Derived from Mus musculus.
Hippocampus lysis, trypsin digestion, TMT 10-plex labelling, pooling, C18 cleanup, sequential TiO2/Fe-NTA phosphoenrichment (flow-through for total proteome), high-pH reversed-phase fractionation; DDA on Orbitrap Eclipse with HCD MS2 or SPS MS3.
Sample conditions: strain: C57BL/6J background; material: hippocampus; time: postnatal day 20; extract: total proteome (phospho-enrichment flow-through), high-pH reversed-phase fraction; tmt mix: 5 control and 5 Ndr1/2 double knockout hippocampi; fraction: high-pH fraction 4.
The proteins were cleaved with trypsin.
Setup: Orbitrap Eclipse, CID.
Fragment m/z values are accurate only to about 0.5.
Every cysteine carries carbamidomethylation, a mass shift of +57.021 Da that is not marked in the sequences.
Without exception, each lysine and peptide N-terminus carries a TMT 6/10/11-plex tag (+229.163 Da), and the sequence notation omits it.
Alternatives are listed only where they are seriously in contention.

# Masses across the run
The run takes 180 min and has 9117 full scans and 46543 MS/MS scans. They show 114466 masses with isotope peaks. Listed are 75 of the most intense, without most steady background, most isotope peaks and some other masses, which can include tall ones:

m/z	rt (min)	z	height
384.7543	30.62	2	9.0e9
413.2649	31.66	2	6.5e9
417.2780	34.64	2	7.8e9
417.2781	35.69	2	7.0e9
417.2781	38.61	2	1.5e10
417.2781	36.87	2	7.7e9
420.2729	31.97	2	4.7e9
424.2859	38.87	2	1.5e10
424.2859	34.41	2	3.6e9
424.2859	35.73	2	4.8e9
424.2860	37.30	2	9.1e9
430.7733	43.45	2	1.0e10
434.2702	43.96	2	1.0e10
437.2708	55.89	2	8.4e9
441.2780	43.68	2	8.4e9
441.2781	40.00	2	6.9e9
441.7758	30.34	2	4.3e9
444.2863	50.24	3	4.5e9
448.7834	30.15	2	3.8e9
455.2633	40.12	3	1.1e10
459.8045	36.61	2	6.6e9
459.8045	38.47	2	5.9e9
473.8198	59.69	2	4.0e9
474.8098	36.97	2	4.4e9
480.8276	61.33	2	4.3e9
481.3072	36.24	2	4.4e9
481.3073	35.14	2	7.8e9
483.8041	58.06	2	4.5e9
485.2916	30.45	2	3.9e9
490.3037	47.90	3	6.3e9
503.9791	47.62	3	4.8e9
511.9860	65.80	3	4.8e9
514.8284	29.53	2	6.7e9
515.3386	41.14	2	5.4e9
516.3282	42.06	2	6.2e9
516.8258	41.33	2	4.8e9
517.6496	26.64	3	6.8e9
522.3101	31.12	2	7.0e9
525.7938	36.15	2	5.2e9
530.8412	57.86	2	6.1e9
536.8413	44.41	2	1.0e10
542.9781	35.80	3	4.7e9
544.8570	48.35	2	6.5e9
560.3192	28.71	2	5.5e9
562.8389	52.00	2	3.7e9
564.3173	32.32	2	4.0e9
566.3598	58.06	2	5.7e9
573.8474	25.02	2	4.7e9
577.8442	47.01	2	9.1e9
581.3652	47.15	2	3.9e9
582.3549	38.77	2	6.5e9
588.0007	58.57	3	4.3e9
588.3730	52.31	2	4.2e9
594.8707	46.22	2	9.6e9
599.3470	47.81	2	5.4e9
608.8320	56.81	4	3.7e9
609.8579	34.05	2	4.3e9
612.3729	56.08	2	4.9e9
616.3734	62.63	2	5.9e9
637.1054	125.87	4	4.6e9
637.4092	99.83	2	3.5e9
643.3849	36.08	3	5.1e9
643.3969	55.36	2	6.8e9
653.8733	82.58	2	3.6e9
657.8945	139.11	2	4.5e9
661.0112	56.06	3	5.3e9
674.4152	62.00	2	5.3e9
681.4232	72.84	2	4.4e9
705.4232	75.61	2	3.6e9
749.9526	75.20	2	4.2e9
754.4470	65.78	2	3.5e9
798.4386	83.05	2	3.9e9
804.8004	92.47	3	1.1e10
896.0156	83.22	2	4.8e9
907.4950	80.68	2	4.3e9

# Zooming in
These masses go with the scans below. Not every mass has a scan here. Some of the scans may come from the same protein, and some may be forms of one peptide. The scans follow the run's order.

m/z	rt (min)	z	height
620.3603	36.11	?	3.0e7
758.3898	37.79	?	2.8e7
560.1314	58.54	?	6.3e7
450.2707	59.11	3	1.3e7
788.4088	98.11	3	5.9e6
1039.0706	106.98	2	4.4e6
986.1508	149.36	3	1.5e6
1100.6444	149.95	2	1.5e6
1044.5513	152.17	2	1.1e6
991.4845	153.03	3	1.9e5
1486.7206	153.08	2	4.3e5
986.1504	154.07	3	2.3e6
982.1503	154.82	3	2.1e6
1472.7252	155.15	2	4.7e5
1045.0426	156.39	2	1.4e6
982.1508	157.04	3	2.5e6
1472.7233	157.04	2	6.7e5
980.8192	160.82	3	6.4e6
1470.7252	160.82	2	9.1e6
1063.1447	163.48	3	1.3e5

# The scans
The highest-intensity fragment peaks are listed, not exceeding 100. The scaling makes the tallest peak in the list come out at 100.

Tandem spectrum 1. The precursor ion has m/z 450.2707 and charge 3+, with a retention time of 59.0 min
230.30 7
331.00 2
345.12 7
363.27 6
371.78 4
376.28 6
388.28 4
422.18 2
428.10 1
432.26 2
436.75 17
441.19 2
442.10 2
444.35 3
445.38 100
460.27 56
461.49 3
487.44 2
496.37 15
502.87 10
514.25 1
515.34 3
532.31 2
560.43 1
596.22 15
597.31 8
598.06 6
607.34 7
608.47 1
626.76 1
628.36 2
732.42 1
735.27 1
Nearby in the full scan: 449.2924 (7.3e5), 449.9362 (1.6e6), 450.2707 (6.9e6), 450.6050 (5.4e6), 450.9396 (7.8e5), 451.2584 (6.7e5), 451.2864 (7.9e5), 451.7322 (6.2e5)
Matched peaks: y(1) = 376.28, y(2) = 532.31, y(4)^2+ = 371.78, y(5)^2+ = 445.38, y(6)^2+ = 502.87, b(1) = 345.12, b(2) = 460.27, b(3) = 607.34, b(6)^2+ = 487.44, y(2)-17 = 515.34, a(2) = 432.26, y(5)-17^2+ or y(5)-18^2+ = 436.75, p-18^3+ = 444.35, b(3) iso1 = 608.47
Putative IDs:
1. DDFPLRK - high, 99%

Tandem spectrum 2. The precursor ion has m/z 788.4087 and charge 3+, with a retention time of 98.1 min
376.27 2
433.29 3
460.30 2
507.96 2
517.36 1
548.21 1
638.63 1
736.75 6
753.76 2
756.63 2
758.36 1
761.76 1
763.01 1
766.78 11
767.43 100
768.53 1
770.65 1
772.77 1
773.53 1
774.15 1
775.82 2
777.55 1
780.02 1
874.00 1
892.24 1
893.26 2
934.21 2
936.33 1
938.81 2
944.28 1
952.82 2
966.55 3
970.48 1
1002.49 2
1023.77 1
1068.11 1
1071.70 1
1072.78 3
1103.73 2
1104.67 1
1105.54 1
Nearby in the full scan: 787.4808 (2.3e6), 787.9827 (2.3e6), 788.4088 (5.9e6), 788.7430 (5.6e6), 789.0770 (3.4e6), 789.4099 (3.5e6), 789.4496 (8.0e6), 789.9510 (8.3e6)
Matched peaks: y(1) = 376.27, y(2) = 433.29, y(11)^2+ = 736.75, b(2) = 460.30
Putative IDs:
1. MVIGM(ox)DVAASEFYRDGK - medium, 70%
2. M(ox)VIGMDVAASEFYRDGK - very low, 20%

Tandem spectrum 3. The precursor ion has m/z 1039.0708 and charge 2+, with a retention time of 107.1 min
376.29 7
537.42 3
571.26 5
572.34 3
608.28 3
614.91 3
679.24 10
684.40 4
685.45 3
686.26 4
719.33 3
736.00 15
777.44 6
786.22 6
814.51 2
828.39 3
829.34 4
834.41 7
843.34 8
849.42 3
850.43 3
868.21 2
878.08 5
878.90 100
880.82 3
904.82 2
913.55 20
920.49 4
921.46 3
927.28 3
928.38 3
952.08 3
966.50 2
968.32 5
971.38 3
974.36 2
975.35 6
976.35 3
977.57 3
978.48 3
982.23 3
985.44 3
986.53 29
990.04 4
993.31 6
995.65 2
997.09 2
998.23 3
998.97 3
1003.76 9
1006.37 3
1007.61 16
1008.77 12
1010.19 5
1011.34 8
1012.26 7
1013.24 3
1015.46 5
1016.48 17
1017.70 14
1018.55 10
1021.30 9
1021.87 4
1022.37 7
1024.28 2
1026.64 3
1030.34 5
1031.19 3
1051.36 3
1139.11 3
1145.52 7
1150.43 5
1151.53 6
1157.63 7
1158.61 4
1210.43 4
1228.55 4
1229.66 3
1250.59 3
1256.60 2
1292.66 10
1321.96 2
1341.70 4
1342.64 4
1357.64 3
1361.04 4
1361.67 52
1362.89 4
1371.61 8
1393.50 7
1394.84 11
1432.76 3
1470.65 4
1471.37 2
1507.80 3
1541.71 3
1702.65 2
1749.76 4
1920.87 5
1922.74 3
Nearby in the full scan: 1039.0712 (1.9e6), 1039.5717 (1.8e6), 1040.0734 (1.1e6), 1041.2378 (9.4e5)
Matched peaks: y(1) = 376.29, y(4) = 736.00, y(5) = 849.42, y(6) = 920.49, y(8) = 1150.43, y(11) = 1393.50, b(3) = 571.26, b(4) = 684.40, b(6) = 828.39, b(9) = 1157.63, b(10) = 1228.55, b(11) = 1341.70, b(12) = 1470.65, b(13) = 1541.71, y(4)-17 = 719.33, b(8)-17 = 1011.34, y(6) iso1 = 921.46, b(9) iso1 = 1158.61, b(10) iso1 = 1229.66, b(11) iso1 = 1342.64
Putative IDs:
1. VNQIGSVTEAIQ(deam)ACK - fairly high, 85%
2. something else - very low, 15%

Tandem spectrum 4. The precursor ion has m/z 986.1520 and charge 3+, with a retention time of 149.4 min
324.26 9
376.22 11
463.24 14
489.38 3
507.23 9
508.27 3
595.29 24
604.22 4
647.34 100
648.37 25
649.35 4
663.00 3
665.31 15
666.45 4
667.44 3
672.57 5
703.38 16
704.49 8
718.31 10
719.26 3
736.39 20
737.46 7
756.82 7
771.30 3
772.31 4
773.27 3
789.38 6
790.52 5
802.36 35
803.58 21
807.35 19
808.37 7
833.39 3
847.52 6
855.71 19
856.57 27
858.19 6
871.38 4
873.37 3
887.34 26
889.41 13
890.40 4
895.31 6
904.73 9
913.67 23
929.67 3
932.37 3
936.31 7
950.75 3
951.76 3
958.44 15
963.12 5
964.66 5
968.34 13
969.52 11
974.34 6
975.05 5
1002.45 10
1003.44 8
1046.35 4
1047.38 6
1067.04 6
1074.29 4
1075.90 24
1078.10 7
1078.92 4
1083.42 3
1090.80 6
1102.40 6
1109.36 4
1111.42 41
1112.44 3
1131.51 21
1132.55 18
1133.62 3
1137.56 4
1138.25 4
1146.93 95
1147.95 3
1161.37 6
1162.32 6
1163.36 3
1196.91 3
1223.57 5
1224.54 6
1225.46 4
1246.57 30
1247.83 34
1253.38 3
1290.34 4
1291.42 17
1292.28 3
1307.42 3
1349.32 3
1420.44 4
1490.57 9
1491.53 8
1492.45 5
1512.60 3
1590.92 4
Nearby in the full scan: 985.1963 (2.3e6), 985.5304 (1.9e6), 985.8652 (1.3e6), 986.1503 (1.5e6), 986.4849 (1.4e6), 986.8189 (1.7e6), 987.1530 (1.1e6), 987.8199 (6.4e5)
Matched peaks: y(1) = 376.22, y(2) = 463.24, y(3) = 665.31, y(4) = 736.39, y(5) = 807.35, y(8) = 1223.57, y(12)^2+ = 855.71, y(13)^2+ = 913.67, y(16)^2+ = 1078.10, b(2) = 507.23, b(3) = 604.22, b(4) = 703.38, b(5) = 802.36, b(6) = 889.41, b(7) = 1002.45, b(8) = 1131.51, b(9) = 1246.57, b(11) = 1490.57, b(16)^2+ = 1075.90, b(17)^2+ = 1111.42, b(18)^2+ = 1146.93, b(19)^2+ = 1247.83, b(20)^2+ = 1291.42, y(3)-18 = 647.34, y(4)-18 = 718.31, y(5)-18 = 789.38, b(6)-18 = 871.38, b(2) iso1 = 508.27, y(3)-18 iso1 = 648.37, y(3) iso1 = 666.45, b(4) iso1 = 704.49, y(4)-18 iso1 = 719.26, y(4) iso1 = 737.46, y(5) iso1 = 808.37, b(6) iso1 = 890.40, b(7) iso1 = 1003.44, b(8) iso1 = 1132.55, b(11) iso1 = 1491.53
Putative IDs:
1. NYPVVSIEDPFDQDDWAAW(ox)SK - medium, 75%
2. something else - very low, 25%

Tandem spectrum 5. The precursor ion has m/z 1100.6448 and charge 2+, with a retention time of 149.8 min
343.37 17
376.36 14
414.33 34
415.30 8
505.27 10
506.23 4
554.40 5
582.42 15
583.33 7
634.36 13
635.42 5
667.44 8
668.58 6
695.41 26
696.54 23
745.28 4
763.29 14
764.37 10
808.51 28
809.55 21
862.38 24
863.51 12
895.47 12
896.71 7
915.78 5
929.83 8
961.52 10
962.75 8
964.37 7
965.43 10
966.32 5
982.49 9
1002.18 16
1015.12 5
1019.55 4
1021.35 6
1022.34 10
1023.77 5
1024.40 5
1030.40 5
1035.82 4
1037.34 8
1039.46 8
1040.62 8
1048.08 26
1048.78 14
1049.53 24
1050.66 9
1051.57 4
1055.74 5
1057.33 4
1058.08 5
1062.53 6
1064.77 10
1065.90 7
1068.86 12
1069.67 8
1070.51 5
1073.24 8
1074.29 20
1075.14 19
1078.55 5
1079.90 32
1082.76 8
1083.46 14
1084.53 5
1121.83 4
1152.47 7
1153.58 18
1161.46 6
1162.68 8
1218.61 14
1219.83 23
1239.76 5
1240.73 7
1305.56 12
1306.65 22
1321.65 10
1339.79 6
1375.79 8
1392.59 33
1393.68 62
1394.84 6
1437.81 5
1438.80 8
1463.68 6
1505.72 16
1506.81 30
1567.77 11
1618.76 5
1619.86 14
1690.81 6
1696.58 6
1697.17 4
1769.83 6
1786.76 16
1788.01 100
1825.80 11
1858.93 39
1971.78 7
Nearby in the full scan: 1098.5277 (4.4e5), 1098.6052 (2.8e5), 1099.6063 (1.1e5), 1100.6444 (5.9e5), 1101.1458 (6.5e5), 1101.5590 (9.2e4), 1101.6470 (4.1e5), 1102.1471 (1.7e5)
Matched peaks: y(1) = 376.36, y(2) = 505.27, y(3) = 634.36, y(4) = 763.29, y(5) = 862.38, y(6) = 961.52, y(8) = 1161.46, y(9) = 1218.61, y(10) = 1305.56, y(11) = 1392.59, y(12) = 1505.72, y(13) = 1618.76, y(15) = 1786.76, y(16)^2+ = 929.83, b(1) = 343.37, b(2) = 414.33, b(4) = 582.42, b(5) = 695.41, b(6) = 808.51, b(7) = 895.47, b(8) = 982.49, b(9) = 1039.46, b(11) = 1239.76, b(13) = 1437.81, y(4)-18 = 745.28, y(7)-18 = 1030.40, y(11)-17 = 1375.79, y(15)-17 = 1769.83, a(4) = 554.40, a(5) = 667.44, b(2) iso1 = 415.30, y(2) iso1 = 506.23, b(4) iso1 = 583.33, y(3) iso1 = 635.42, y(5) iso1 = 863.51
Putative IDs:
1. IAPALISSGISVVEQ(deam)EK - fairly high, 95%

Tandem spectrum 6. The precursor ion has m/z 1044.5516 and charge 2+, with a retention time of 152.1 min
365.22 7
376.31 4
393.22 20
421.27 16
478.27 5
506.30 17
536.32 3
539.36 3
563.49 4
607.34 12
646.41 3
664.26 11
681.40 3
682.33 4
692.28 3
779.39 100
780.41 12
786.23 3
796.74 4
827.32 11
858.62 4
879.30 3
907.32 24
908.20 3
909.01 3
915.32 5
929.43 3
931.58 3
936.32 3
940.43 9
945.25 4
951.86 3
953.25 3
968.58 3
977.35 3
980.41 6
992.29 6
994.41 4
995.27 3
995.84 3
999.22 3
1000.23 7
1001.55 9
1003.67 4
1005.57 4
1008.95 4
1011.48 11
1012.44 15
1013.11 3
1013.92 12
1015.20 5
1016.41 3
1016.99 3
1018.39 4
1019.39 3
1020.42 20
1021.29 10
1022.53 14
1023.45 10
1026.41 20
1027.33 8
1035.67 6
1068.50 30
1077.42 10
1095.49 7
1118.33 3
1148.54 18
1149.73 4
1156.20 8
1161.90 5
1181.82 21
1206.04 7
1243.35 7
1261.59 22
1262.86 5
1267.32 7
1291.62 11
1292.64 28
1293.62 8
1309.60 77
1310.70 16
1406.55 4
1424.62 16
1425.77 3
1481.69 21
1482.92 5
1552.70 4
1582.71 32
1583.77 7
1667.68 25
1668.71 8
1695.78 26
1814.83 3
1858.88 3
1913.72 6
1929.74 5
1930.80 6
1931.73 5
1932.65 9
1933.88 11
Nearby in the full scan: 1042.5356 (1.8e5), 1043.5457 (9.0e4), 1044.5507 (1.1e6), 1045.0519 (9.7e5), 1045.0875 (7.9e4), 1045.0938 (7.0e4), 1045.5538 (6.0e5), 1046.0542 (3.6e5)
Matched peaks: y(3) = 421.27, y(4) = 536.32, y(6) = 827.32, y(7) = 940.43, y(8) = 1011.48, y(9) = 1068.50, y(10) = 1181.82, y(11) = 1309.60, y(13) = 1481.69, y(14) = 1582.71, y(15) = 1695.78, b(1) = 393.22, b(2) = 506.30, b(3) = 607.34, b(5) = 779.39, b(6) = 907.32, b(7) = 1020.42, b(8) = 1077.42, b(9) = 1148.54, b(10) = 1261.59, b(12) = 1552.70, b(13) = 1667.68, b(14) = 1814.83, b(15) = 1913.72, y(8)-17 = 994.41, y(11)-18 = 1291.62, y(11)-17 = 1292.64, a(1) = 365.22, a(2) = 478.27, a(6) = 879.30, y(5) or b(4) = 664.26, y(12) or b(11) = 1424.62, p-18^2+ = 1035.67, b(5) iso1 = 780.41, b(6) iso1 = 908.20, y(8)-17 iso1 = 995.27, b(7) iso1 = 1021.29, b(9) iso1 = 1149.73, y(11)-17 iso1 = 1293.62, y(11) iso1 = 1310.70, y(14) iso1 = 1583.77, b(13) iso1 = 1668.71
Putative IDs:
1. YITGDQLGALYQDFVR - high, 99%

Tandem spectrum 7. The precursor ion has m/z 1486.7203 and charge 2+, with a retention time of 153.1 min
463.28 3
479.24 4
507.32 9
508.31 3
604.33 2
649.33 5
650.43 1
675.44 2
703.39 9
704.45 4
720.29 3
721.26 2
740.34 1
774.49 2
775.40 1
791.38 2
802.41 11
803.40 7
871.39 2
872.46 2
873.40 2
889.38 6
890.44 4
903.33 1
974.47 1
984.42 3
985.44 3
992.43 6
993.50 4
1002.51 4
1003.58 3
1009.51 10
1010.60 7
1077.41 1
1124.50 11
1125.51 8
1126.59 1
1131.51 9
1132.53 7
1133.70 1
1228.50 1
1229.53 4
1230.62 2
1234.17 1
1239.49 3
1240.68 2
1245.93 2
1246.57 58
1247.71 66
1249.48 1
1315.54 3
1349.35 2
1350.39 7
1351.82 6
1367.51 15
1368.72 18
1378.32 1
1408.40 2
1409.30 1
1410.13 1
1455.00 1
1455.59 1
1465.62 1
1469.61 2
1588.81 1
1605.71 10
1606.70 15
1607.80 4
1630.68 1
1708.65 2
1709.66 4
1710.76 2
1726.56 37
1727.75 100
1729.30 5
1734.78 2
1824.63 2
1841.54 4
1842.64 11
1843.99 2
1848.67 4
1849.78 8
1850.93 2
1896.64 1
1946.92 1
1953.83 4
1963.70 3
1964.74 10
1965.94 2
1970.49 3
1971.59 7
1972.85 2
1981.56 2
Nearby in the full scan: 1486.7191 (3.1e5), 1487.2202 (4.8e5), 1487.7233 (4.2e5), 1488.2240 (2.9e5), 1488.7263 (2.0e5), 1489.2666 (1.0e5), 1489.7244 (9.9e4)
Matched peaks: y(2) = 463.28, y(3) = 649.33, y(4) = 720.29, y(5) = 791.38, y(6) = 1009.51, y(7) = 1124.50, y(8) = 1239.49, y(9) = 1367.51, y(12) = 1726.56, b(2) = 507.32, b(4) = 703.39, b(5) = 802.41, b(6) = 889.38, b(7) = 1002.51, b(8) = 1131.51, b(9) = 1246.57, b(12) = 1605.71, b(14) = 1848.67, b(15) = 1963.70, y(6)-17 = 992.43, y(12)-18 = 1708.65, y(12)-17 = 1709.66, y(14)-17 = 1953.83, b(6)-18 = 871.39, b(7)-18 = 984.42, b(9)-17 = 1229.53, a(2) = 479.24, a(4) = 675.44, b(2) iso1 = 508.31, y(3) iso1 = 650.43, b(4) iso1 = 704.45, b(5) iso1 = 803.40, b(6) iso1 = 890.44, y(6)-17 iso1 = 993.50, b(7) iso1 = 1003.58, y(6) iso1 = 1010.60, y(7) iso1 = 1125.51, b(8) iso1 = 1132.53, b(9)-17 iso1 = 1230.62, y(8) iso1 = 1240.68, y(12)-17 iso1 = 1710.76
Putative IDs:
1. NYPVVSIEDPFDQDDW(diox)AAWSK - fairly high, 90%

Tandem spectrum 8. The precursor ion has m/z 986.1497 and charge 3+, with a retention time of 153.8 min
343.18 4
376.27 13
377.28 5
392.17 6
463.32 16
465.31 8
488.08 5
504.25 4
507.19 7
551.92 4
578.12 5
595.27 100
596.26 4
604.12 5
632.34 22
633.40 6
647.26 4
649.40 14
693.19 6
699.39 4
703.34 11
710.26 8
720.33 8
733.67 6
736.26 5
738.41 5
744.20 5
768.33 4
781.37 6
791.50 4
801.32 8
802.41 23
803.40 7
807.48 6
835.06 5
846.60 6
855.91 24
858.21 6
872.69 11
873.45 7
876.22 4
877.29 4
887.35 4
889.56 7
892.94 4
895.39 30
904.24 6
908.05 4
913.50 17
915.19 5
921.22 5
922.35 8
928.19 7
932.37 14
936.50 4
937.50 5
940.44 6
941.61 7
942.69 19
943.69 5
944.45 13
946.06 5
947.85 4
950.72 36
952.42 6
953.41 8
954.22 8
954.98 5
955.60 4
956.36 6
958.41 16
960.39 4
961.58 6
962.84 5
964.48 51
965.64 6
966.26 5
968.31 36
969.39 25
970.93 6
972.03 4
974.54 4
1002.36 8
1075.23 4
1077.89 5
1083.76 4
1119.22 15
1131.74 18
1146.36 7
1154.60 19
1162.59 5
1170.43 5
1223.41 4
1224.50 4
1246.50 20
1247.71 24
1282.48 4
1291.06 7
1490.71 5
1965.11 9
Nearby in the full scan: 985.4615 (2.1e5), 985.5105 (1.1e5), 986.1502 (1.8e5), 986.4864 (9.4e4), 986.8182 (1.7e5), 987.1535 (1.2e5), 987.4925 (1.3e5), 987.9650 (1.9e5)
Relative to scan 7, the neutral mass is about 16.00 Da lighter. Recurring here: that scan's b(5), b(6), b(8), b(9), y(2), y(3), y(4) and y(5).
Matched peaks: y(1) = 376.27, y(2) = 463.32, y(3) = 649.40, y(4) = 720.33, y(5) = 791.50, y(11)^2+ = 807.48, y(12)^2+ = 855.91, y(13)^2+ = 913.50, y(16)^2+ = 1077.89, b(2) = 507.19, b(4) = 703.34, b(5) = 802.41, b(6) = 889.56, b(8) = 1131.74, b(9) = 1246.50, b(11) = 1490.71, b(17)^2+ = 1119.22, b(18)^2+ = 1154.60, b(19)^2+ = 1247.71, b(20)^2+ = 1291.06, y(3)-17 = 632.34, y(1) iso1 = 377.28, y(3)-17 iso1 = 633.40
Putative IDs:
1. NYPVVSIEDPFDQDDW(ox)AAWSK - medium, 65%
2. something else - very low, 35%

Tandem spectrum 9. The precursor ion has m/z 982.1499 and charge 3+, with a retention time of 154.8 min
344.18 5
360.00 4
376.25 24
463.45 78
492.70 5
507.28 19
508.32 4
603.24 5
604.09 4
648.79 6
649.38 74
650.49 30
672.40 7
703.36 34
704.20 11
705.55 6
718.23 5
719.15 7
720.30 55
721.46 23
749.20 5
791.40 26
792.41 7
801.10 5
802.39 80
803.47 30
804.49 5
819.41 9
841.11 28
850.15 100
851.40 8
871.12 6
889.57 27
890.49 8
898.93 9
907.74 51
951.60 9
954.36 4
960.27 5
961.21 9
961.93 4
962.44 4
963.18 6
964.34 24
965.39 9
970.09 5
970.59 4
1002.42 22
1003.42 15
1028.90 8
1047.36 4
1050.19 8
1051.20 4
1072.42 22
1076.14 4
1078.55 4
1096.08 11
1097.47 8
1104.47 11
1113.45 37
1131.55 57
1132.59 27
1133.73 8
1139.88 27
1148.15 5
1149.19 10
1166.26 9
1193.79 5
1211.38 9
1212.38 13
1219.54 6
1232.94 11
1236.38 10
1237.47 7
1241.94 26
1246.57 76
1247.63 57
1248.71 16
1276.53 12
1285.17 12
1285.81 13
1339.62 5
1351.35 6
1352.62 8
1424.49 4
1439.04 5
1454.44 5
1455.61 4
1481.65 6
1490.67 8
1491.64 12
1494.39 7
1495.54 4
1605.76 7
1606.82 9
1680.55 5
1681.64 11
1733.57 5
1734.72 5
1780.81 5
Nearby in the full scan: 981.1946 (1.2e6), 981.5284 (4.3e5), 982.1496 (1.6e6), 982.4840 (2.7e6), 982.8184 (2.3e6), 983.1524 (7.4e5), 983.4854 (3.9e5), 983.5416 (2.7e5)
Against scan 7, the neutral mass is about 28.00 Da lighter. Shared peaks include scan 7's b(7), b(8), b(9), b(12), y(2), y(3), y(4) and y(5). Moved by the same mass: scan 7's y(9) to 1339.62.
Matched peaks: y(1) = 376.25, y(2) = 463.45, y(3) = 649.38, y(4) = 720.30, y(5) = 791.40, y(9) = 1339.62, y(12)^2+ = 850.15, y(13)^2+ = 907.74, y(16)^2+ = 1072.42, y(19)^2+ = 1219.54, b(1) = 344.18, b(2) = 507.28, b(4) = 703.36, b(5) = 802.39, b(6) = 889.57, b(7) = 1002.42, b(8) = 1131.55, b(9) = 1246.57, b(10)^2+ = 672.40, b(11) = 1490.67, b(12) = 1605.76, b(17)^2+ = 1113.45, b(19)^2+ = 1241.94, b(20)^2+ = 1285.17, y(7)-18 = 1078.55, b(17)-18^2+ or b(17)-17^2+ = 1104.47, b(20)-18^2+ or b(20)-17^2+ = 1276.53, b(2) iso1 = 508.32, y(3) iso1 = 650.49, b(4) iso1 = 704.20, y(4) iso1 = 721.46, b(6) iso1 = 890.49, b(7) iso1 = 1003.42, b(8) iso1 = 1132.59, b(9) iso1 = 1247.63
Putative IDs:
1. NYPVVSIEDPFDQDDW(kyn)AAWSK - fairly high, 90%

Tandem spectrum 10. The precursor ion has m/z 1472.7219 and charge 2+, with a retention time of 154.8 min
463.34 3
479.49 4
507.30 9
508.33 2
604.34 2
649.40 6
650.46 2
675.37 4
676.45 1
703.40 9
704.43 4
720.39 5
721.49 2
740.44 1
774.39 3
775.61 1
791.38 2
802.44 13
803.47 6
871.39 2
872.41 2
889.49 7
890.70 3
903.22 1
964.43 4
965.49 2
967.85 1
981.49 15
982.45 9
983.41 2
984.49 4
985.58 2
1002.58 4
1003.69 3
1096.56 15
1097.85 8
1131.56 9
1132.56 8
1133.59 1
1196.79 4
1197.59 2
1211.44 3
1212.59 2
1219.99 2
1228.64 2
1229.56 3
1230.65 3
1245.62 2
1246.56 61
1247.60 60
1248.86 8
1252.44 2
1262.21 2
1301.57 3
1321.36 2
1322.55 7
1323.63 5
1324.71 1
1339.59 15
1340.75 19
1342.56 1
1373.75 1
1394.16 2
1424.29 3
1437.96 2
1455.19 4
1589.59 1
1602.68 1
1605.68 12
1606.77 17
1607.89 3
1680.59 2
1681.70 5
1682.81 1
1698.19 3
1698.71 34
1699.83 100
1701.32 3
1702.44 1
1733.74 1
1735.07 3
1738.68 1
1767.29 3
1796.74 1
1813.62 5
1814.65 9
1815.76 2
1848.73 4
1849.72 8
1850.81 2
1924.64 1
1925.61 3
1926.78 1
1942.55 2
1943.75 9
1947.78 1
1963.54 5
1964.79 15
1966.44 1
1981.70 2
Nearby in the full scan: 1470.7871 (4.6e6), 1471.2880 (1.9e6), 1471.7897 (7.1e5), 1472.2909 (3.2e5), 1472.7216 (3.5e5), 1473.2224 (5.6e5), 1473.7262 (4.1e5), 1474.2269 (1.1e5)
The same neutral mass as scan 9, in a different charge state and at about the same time. Shared peaks include scan 9's b(8), b(9), b(12), y(2), y(3), y(4), y(5) and y(9).
Matched peaks: y(2) = 463.34, y(3) = 649.40, y(4) = 720.39, y(5) = 791.38, y(6) = 981.49, y(7) = 1096.56, y(8) = 1211.44, y(9) = 1339.59, y(12) = 1698.71, b(2) = 507.30, b(3) = 604.34, b(4) = 703.40, b(5) = 802.44, b(6) = 889.49, b(7) = 1002.58, b(8) = 1131.56, b(9) = 1246.56, b(12) = 1605.68, b(14) = 1848.73, y(6)-17 = 964.43, y(9)-17 = 1322.55, y(12)-17 = 1681.70, b(6)-18 = 871.39, b(7)-18 = 984.49, b(9)-18 = 1228.64, b(9)-17 = 1229.56, a(4) = 675.37, b(2) iso1 = 508.33, y(3) iso1 = 650.46, b(4) iso1 = 704.43, y(4) iso1 = 721.49, b(5) iso1 = 803.47, y(6)-17 iso1 = 965.49, y(6) iso1 = 982.45, b(7) iso1 = 1003.69, b(8) iso1 = 1132.56, y(8) iso1 = 1212.59, b(9)-17 iso1 = 1230.65, b(9) iso1 = 1247.60, y(9)-17 iso1 = 1323.63, y(12)-17 iso1 = 1682.81
Putative IDs:
1. NYPVVSIEDPFDQDDW(kyn)AAWSK - fairly high, 90%

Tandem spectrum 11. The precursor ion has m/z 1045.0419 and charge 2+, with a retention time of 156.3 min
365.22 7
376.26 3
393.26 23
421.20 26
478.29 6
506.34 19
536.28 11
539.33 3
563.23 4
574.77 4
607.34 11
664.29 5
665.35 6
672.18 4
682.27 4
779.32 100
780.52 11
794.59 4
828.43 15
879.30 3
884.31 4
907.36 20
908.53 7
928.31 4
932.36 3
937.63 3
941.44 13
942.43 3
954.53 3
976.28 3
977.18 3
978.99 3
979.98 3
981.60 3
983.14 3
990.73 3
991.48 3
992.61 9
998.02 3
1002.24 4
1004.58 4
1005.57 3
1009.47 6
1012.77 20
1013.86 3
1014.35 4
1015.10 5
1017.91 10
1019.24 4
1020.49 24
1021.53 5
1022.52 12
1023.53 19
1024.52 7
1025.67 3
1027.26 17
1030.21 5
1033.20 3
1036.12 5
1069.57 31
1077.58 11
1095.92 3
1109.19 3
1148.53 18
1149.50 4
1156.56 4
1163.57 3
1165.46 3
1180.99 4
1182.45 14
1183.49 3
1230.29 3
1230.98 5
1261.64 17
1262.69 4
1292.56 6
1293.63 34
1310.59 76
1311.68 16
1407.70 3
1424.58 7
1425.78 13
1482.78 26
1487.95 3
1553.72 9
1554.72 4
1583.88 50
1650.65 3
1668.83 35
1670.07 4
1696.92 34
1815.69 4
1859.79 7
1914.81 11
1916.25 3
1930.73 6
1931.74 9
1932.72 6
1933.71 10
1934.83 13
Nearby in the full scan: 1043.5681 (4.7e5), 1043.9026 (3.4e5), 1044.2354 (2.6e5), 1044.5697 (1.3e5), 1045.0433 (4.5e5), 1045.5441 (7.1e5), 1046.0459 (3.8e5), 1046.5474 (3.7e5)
Against scan 6, this peptide measures about 0.98 Da heavier. Recurring here: that scan's b(5), b(6), b(7), b(8), b(9), b(10), y(3) and y(4).
Matched peaks: y(3) = 421.20, y(4) = 536.28, y(5) = 665.35, y(6) = 828.43, y(7) = 941.44, y(8) = 1012.77, y(9) = 1069.57, y(10) = 1182.45, y(11) = 1310.59, y(12) = 1425.78, y(13) = 1482.78, y(14) = 1583.88, y(15) = 1696.92, b(1) = 393.26, b(2) = 506.34, b(3) = 607.34, b(4) = 664.29, b(5) = 779.32, b(6) = 907.36, b(7) = 1020.49, b(8) = 1077.58, b(9) = 1148.53, b(10) = 1261.64, b(11) = 1424.58, b(12) = 1553.72, b(13) = 1668.83, b(15) = 1914.81, y(11)-18 = 1292.56, y(11)-17 = 1293.63, a(1) = 365.22, a(2) = 478.29, a(7) = 992.61, p-18^2+ = 1036.12, b(5) iso1 = 780.52, b(6) iso1 = 908.53, y(7) iso1 = 942.43, y(8) iso1 = 1013.86, b(7) iso1 = 1021.53, b(9) iso1 = 1149.50, y(10) iso1 = 1183.49, b(10) iso1 = 1262.69, y(11) iso1 = 1311.68, b(12) iso1 = 1554.72
Putative IDs:
1. YITGDQLGALYQ(deam)DFVR - high, 99%

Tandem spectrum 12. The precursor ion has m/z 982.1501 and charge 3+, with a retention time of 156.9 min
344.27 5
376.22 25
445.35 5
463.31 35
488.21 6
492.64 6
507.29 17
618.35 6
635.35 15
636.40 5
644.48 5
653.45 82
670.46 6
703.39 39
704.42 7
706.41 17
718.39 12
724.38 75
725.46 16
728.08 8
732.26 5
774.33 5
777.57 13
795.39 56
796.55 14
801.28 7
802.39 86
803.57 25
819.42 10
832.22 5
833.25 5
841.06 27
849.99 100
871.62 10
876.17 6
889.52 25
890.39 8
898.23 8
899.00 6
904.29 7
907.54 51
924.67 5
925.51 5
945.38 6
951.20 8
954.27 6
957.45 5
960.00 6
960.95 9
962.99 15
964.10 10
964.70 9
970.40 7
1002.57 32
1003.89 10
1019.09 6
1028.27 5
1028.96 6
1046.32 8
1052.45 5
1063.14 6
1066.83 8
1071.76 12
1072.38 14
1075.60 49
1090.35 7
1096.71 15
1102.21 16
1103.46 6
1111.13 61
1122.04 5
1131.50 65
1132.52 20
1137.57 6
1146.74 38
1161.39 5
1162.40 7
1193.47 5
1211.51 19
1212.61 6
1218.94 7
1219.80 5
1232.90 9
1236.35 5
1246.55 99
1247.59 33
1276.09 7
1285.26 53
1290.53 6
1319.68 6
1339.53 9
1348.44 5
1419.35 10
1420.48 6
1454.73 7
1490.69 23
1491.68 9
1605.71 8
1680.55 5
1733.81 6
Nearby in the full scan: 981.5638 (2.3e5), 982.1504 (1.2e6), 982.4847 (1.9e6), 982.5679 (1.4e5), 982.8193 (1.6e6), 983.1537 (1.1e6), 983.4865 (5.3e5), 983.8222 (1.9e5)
Same precursor as scan 9, but 2 min later. A modification may sit on another residue here, which would move the fragments between the two sites. Recurring here: that scan's b(12), b(20)^2+, y(1), y(2), y(9), y(12)^2+, y(13)^2+ and y(16)^2+.
Matched peaks: y(1) = 376.22, y(2) = 463.31, y(3) = 653.45, y(4) = 724.38, y(5) = 795.39, y(7) = 1096.71, y(8) = 1211.51, y(9) = 1339.53, y(9)^2+ = 670.46, y(10) = 1454.73, y(11)^2+ = 801.28, y(12)^2+ = 849.99, y(13)^2+ = 907.54, y(16)^2+ = 1072.38, b(1) = 344.27, b(2) = 507.29, b(4) = 703.39, b(5) = 802.39, b(6) = 889.52, b(7) = 1002.57, b(8) = 1131.50, b(9) = 1246.55, b(11) = 1490.69, b(12) = 1605.71, b(13) = 1733.81, b(16)^2+ = 1075.60, b(17)^2+ = 1111.13, b(18)^2+ = 1146.74, b(20)^2+ = 1285.26, y(3)-18 = 635.35, y(4)-18 = 706.41, y(8)-18 = 1193.47, y(12)-18^2+ = 841.06, y(14)-18^2+ = 962.99, b(17)-18^2+ = 1102.21, b(18)-18^2+ = 1137.57, b(20)-18^2+ = 1276.09, b(4) iso1 = 704.42, y(4) iso1 = 725.46, y(5) iso1 = 796.55, b(6) iso1 = 890.39, b(8) iso1 = 1132.52, y(8) iso1 = 1212.61, b(9) iso1 = 1247.59, b(11) iso1 = 1491.68
Putative IDs:
1. NYPVVSIEDPFDQDDWAAW(kyn)SK - fairly high, 90%

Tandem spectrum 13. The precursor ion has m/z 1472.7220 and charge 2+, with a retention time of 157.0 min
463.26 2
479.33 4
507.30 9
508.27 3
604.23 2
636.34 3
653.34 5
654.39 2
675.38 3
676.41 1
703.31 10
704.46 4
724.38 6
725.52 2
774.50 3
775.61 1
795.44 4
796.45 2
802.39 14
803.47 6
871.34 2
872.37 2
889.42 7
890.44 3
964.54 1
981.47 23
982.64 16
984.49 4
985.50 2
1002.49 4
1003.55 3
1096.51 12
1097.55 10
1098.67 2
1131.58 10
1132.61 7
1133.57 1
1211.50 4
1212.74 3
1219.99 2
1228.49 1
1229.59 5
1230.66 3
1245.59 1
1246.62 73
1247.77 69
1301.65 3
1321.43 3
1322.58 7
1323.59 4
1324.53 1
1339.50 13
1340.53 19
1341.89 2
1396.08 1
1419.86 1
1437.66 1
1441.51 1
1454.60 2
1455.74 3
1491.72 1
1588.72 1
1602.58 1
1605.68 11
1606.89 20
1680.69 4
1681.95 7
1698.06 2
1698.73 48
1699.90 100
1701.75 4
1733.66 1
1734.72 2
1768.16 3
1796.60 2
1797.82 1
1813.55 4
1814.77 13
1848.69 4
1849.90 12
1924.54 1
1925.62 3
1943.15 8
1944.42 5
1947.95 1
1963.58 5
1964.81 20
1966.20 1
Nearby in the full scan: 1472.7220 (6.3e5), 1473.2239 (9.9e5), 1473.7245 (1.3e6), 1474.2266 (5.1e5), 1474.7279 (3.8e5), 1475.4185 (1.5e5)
Same precursor as scan 10, but 2 min later. A modification may sit on another residue here, which would move the fragments between the two sites. The peaks in common include scan 10's b(12), b(14), y(2), y(6), y(7), y(8), y(9) and y(12).
Matched peaks: y(2) = 463.26, y(3) = 653.34, y(4) = 724.38, y(5) = 795.44, y(6) = 981.47, y(7) = 1096.51, y(8) = 1211.50, y(9) = 1339.50, y(12) = 1698.73, b(2) = 507.30, b(3) = 604.23, b(4) = 703.31, b(5) = 802.39, b(6) = 889.42, b(7) = 1002.49, b(8) = 1131.58, b(9) = 1246.62, b(12) = 1605.68, b(14) = 1848.69, y(3)-17 = 636.34, y(9)-17 = 1322.58, y(12)-18 = 1680.69, b(6)-17 = 872.37, b(7)-18 = 984.49, b(9)-17 = 1229.59, b(12)-17 = 1588.72, a(2) = 479.33, a(4) = 675.38, a(5) = 774.50, b(2) iso1 = 508.27, y(3) iso1 = 654.39, b(4) iso1 = 704.46, y(4) iso1 = 725.52, y(5) iso1 = 796.45, b(5) iso1 = 803.47, b(6) iso1 = 890.44, y(6) iso1 = 982.64, b(7) iso1 = 1003.55, y(7) iso1 = 1097.55, b(8) iso1 = 1132.61, b(9)-17 iso1 = 1230.66, b(9) iso1 = 1247.77, y(9)-17 iso1 = 1323.59
Putative IDs:
1. NYPVVSIEDPFDQDDWAAW(kyn)SK - fairly high, 90%

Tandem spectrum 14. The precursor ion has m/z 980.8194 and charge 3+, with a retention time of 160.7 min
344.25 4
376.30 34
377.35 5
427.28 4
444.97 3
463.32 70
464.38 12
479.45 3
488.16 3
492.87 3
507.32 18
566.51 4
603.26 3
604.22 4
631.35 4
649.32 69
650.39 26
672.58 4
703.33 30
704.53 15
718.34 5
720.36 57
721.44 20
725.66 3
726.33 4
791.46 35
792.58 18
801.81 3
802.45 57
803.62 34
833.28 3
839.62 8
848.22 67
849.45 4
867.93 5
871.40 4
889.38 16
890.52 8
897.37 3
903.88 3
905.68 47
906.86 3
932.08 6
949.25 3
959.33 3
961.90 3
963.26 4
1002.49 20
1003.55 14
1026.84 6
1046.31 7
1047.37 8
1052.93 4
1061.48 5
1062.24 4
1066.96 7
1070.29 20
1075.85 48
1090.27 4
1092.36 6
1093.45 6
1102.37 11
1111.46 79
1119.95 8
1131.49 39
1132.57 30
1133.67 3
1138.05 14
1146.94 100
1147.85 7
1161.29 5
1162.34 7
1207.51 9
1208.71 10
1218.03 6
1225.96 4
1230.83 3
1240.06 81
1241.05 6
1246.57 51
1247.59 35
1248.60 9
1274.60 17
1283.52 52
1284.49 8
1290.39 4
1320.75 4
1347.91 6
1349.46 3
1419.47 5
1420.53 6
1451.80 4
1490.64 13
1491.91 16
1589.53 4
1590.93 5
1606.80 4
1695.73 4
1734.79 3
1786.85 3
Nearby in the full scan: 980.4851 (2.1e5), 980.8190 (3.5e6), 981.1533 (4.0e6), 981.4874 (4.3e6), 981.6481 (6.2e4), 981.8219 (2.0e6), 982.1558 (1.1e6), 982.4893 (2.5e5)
Relative to scan 9, the neutral mass is about 3.99 Da lighter. Recurring here: that scan's b(8), b(9), b(11), y(1), y(2), y(3), y(4) and y(5). Shifted by that mass, divided by the ion's charge: that scan's b(17)^2+ to 1111.46, b(19)^2+ to 1240.06, b(20)^2+ to 1283.52, y(12)^2+ to 848.22, y(13)^2+ to 905.68.
Matched peaks: y(1) = 376.30, y(2) = 463.32, y(3) = 649.32, y(4) = 720.36, y(5) = 791.46, y(8) = 1207.51, y(12)^2+ = 848.22, y(13)^2+ = 905.68, y(16)^2+ = 1070.29, y(17)^2+ = 1119.95, b(1) = 344.25, b(2) = 507.32, b(4) = 703.33, b(5) = 802.45, b(6) = 889.38, b(7) = 1002.49, b(8) = 1131.49, b(9) = 1246.57, b(11) = 1490.64, b(16)^2+ = 1075.85, b(17)^2+ = 1111.46, b(18)^2+ = 1146.94, b(19)^2+ = 1240.06, b(20)^2+ = 1283.52, y(3)-18 = 631.35, y(19)-18^2+ = 1208.71, b(6)-18 = 871.40, b(17)-18^2+ or b(17)-17^2+ = 1102.37, y(1) iso1 = 377.35, y(2) iso1 = 464.38, y(3) iso1 = 650.39, y(4) iso1 = 721.44, y(5) iso1 = 792.58, b(5) iso1 = 803.62, b(6) iso1 = 890.52, b(7) iso1 = 1003.55, b(8) iso1 = 1132.57, b(9) iso1 = 1247.59
Putative IDs:
1. NYPVVSIEDPFDQDDWAAWSK - high, 99%

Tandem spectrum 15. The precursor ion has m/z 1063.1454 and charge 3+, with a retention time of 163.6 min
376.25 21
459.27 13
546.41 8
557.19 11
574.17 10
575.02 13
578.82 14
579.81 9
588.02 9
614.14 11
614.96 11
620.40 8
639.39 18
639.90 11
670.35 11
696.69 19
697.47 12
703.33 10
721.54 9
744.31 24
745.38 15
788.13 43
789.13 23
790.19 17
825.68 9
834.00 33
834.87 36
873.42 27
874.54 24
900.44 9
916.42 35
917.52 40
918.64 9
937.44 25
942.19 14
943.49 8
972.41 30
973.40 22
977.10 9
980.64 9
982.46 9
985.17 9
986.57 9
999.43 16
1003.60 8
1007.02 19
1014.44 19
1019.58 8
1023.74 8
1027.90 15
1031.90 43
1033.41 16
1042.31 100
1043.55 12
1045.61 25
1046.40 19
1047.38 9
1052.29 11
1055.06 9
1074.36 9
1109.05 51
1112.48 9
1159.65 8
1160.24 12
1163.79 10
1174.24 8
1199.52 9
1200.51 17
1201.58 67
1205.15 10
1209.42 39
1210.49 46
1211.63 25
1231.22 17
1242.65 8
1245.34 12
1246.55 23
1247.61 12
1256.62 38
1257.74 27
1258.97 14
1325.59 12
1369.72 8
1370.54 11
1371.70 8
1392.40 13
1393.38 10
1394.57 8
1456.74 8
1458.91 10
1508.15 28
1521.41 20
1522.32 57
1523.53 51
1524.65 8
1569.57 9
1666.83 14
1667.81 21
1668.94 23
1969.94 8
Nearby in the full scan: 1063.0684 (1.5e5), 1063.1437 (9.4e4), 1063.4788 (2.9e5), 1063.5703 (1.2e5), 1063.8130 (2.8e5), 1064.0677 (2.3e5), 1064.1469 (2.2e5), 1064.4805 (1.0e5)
Matched peaks: none made
Putative IDs: no peptide assigned

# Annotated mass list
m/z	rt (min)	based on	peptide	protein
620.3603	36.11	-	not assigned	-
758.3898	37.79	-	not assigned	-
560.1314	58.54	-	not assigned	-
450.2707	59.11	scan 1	DDFPLRK	Hdac4 (or a close relative)
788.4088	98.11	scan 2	MVIGM(ox)DVAASEFYRDGK (site uncertain)	Eno2
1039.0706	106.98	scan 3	VNQIGSVTEAIQ(deam)ACK	Eno2
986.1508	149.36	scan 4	NYPVVSIEDPFDQDDWAAW(ox)SK (uncertain)	Eno2, if the peptide is right
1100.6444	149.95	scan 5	IAPALISSGISVVEQ(deam)EK	Eno2
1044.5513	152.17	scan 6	YITGDQLGALYQDFVR	Eno2
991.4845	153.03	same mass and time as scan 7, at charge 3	NYPVVSIEDPFDQDDW(diox)AAWSK	Eno2
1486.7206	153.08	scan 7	NYPVVSIEDPFDQDDW(diox)AAWSK	Eno2
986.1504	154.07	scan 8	NYPVVSIEDPFDQDDW(ox)AAWSK (uncertain)	Eno2, if the peptide is right
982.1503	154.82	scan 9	NYPVVSIEDPFDQDDW(kyn)AAWSK	Eno2
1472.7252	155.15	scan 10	NYPVVSIEDPFDQDDW(kyn)AAWSK	Eno2
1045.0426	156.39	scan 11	YITGDQLGALYQ(deam)DFVR	Eno2
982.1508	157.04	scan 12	NYPVVSIEDPFDQDDWAAW(kyn)SK	Eno2
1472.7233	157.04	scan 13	NYPVVSIEDPFDQDDWAAW(kyn)SK	Eno2
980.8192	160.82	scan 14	NYPVVSIEDPFDQDDWAAWSK	Eno2
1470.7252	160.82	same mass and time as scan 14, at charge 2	NYPVVSIEDPFDQDDWAAWSK	Eno2
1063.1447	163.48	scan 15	not assigned	-

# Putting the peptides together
- Scans 2, 3, 5, 6, 7, 9, 10, 11, 12, 13 and 14: 5 peptides of Gamma-enolase (Eno2, P17183). These scans cover residues 73-89, 240-256, 270-306 and 344-358 of its 434 residues. Scans 4 and 8 may belong here too.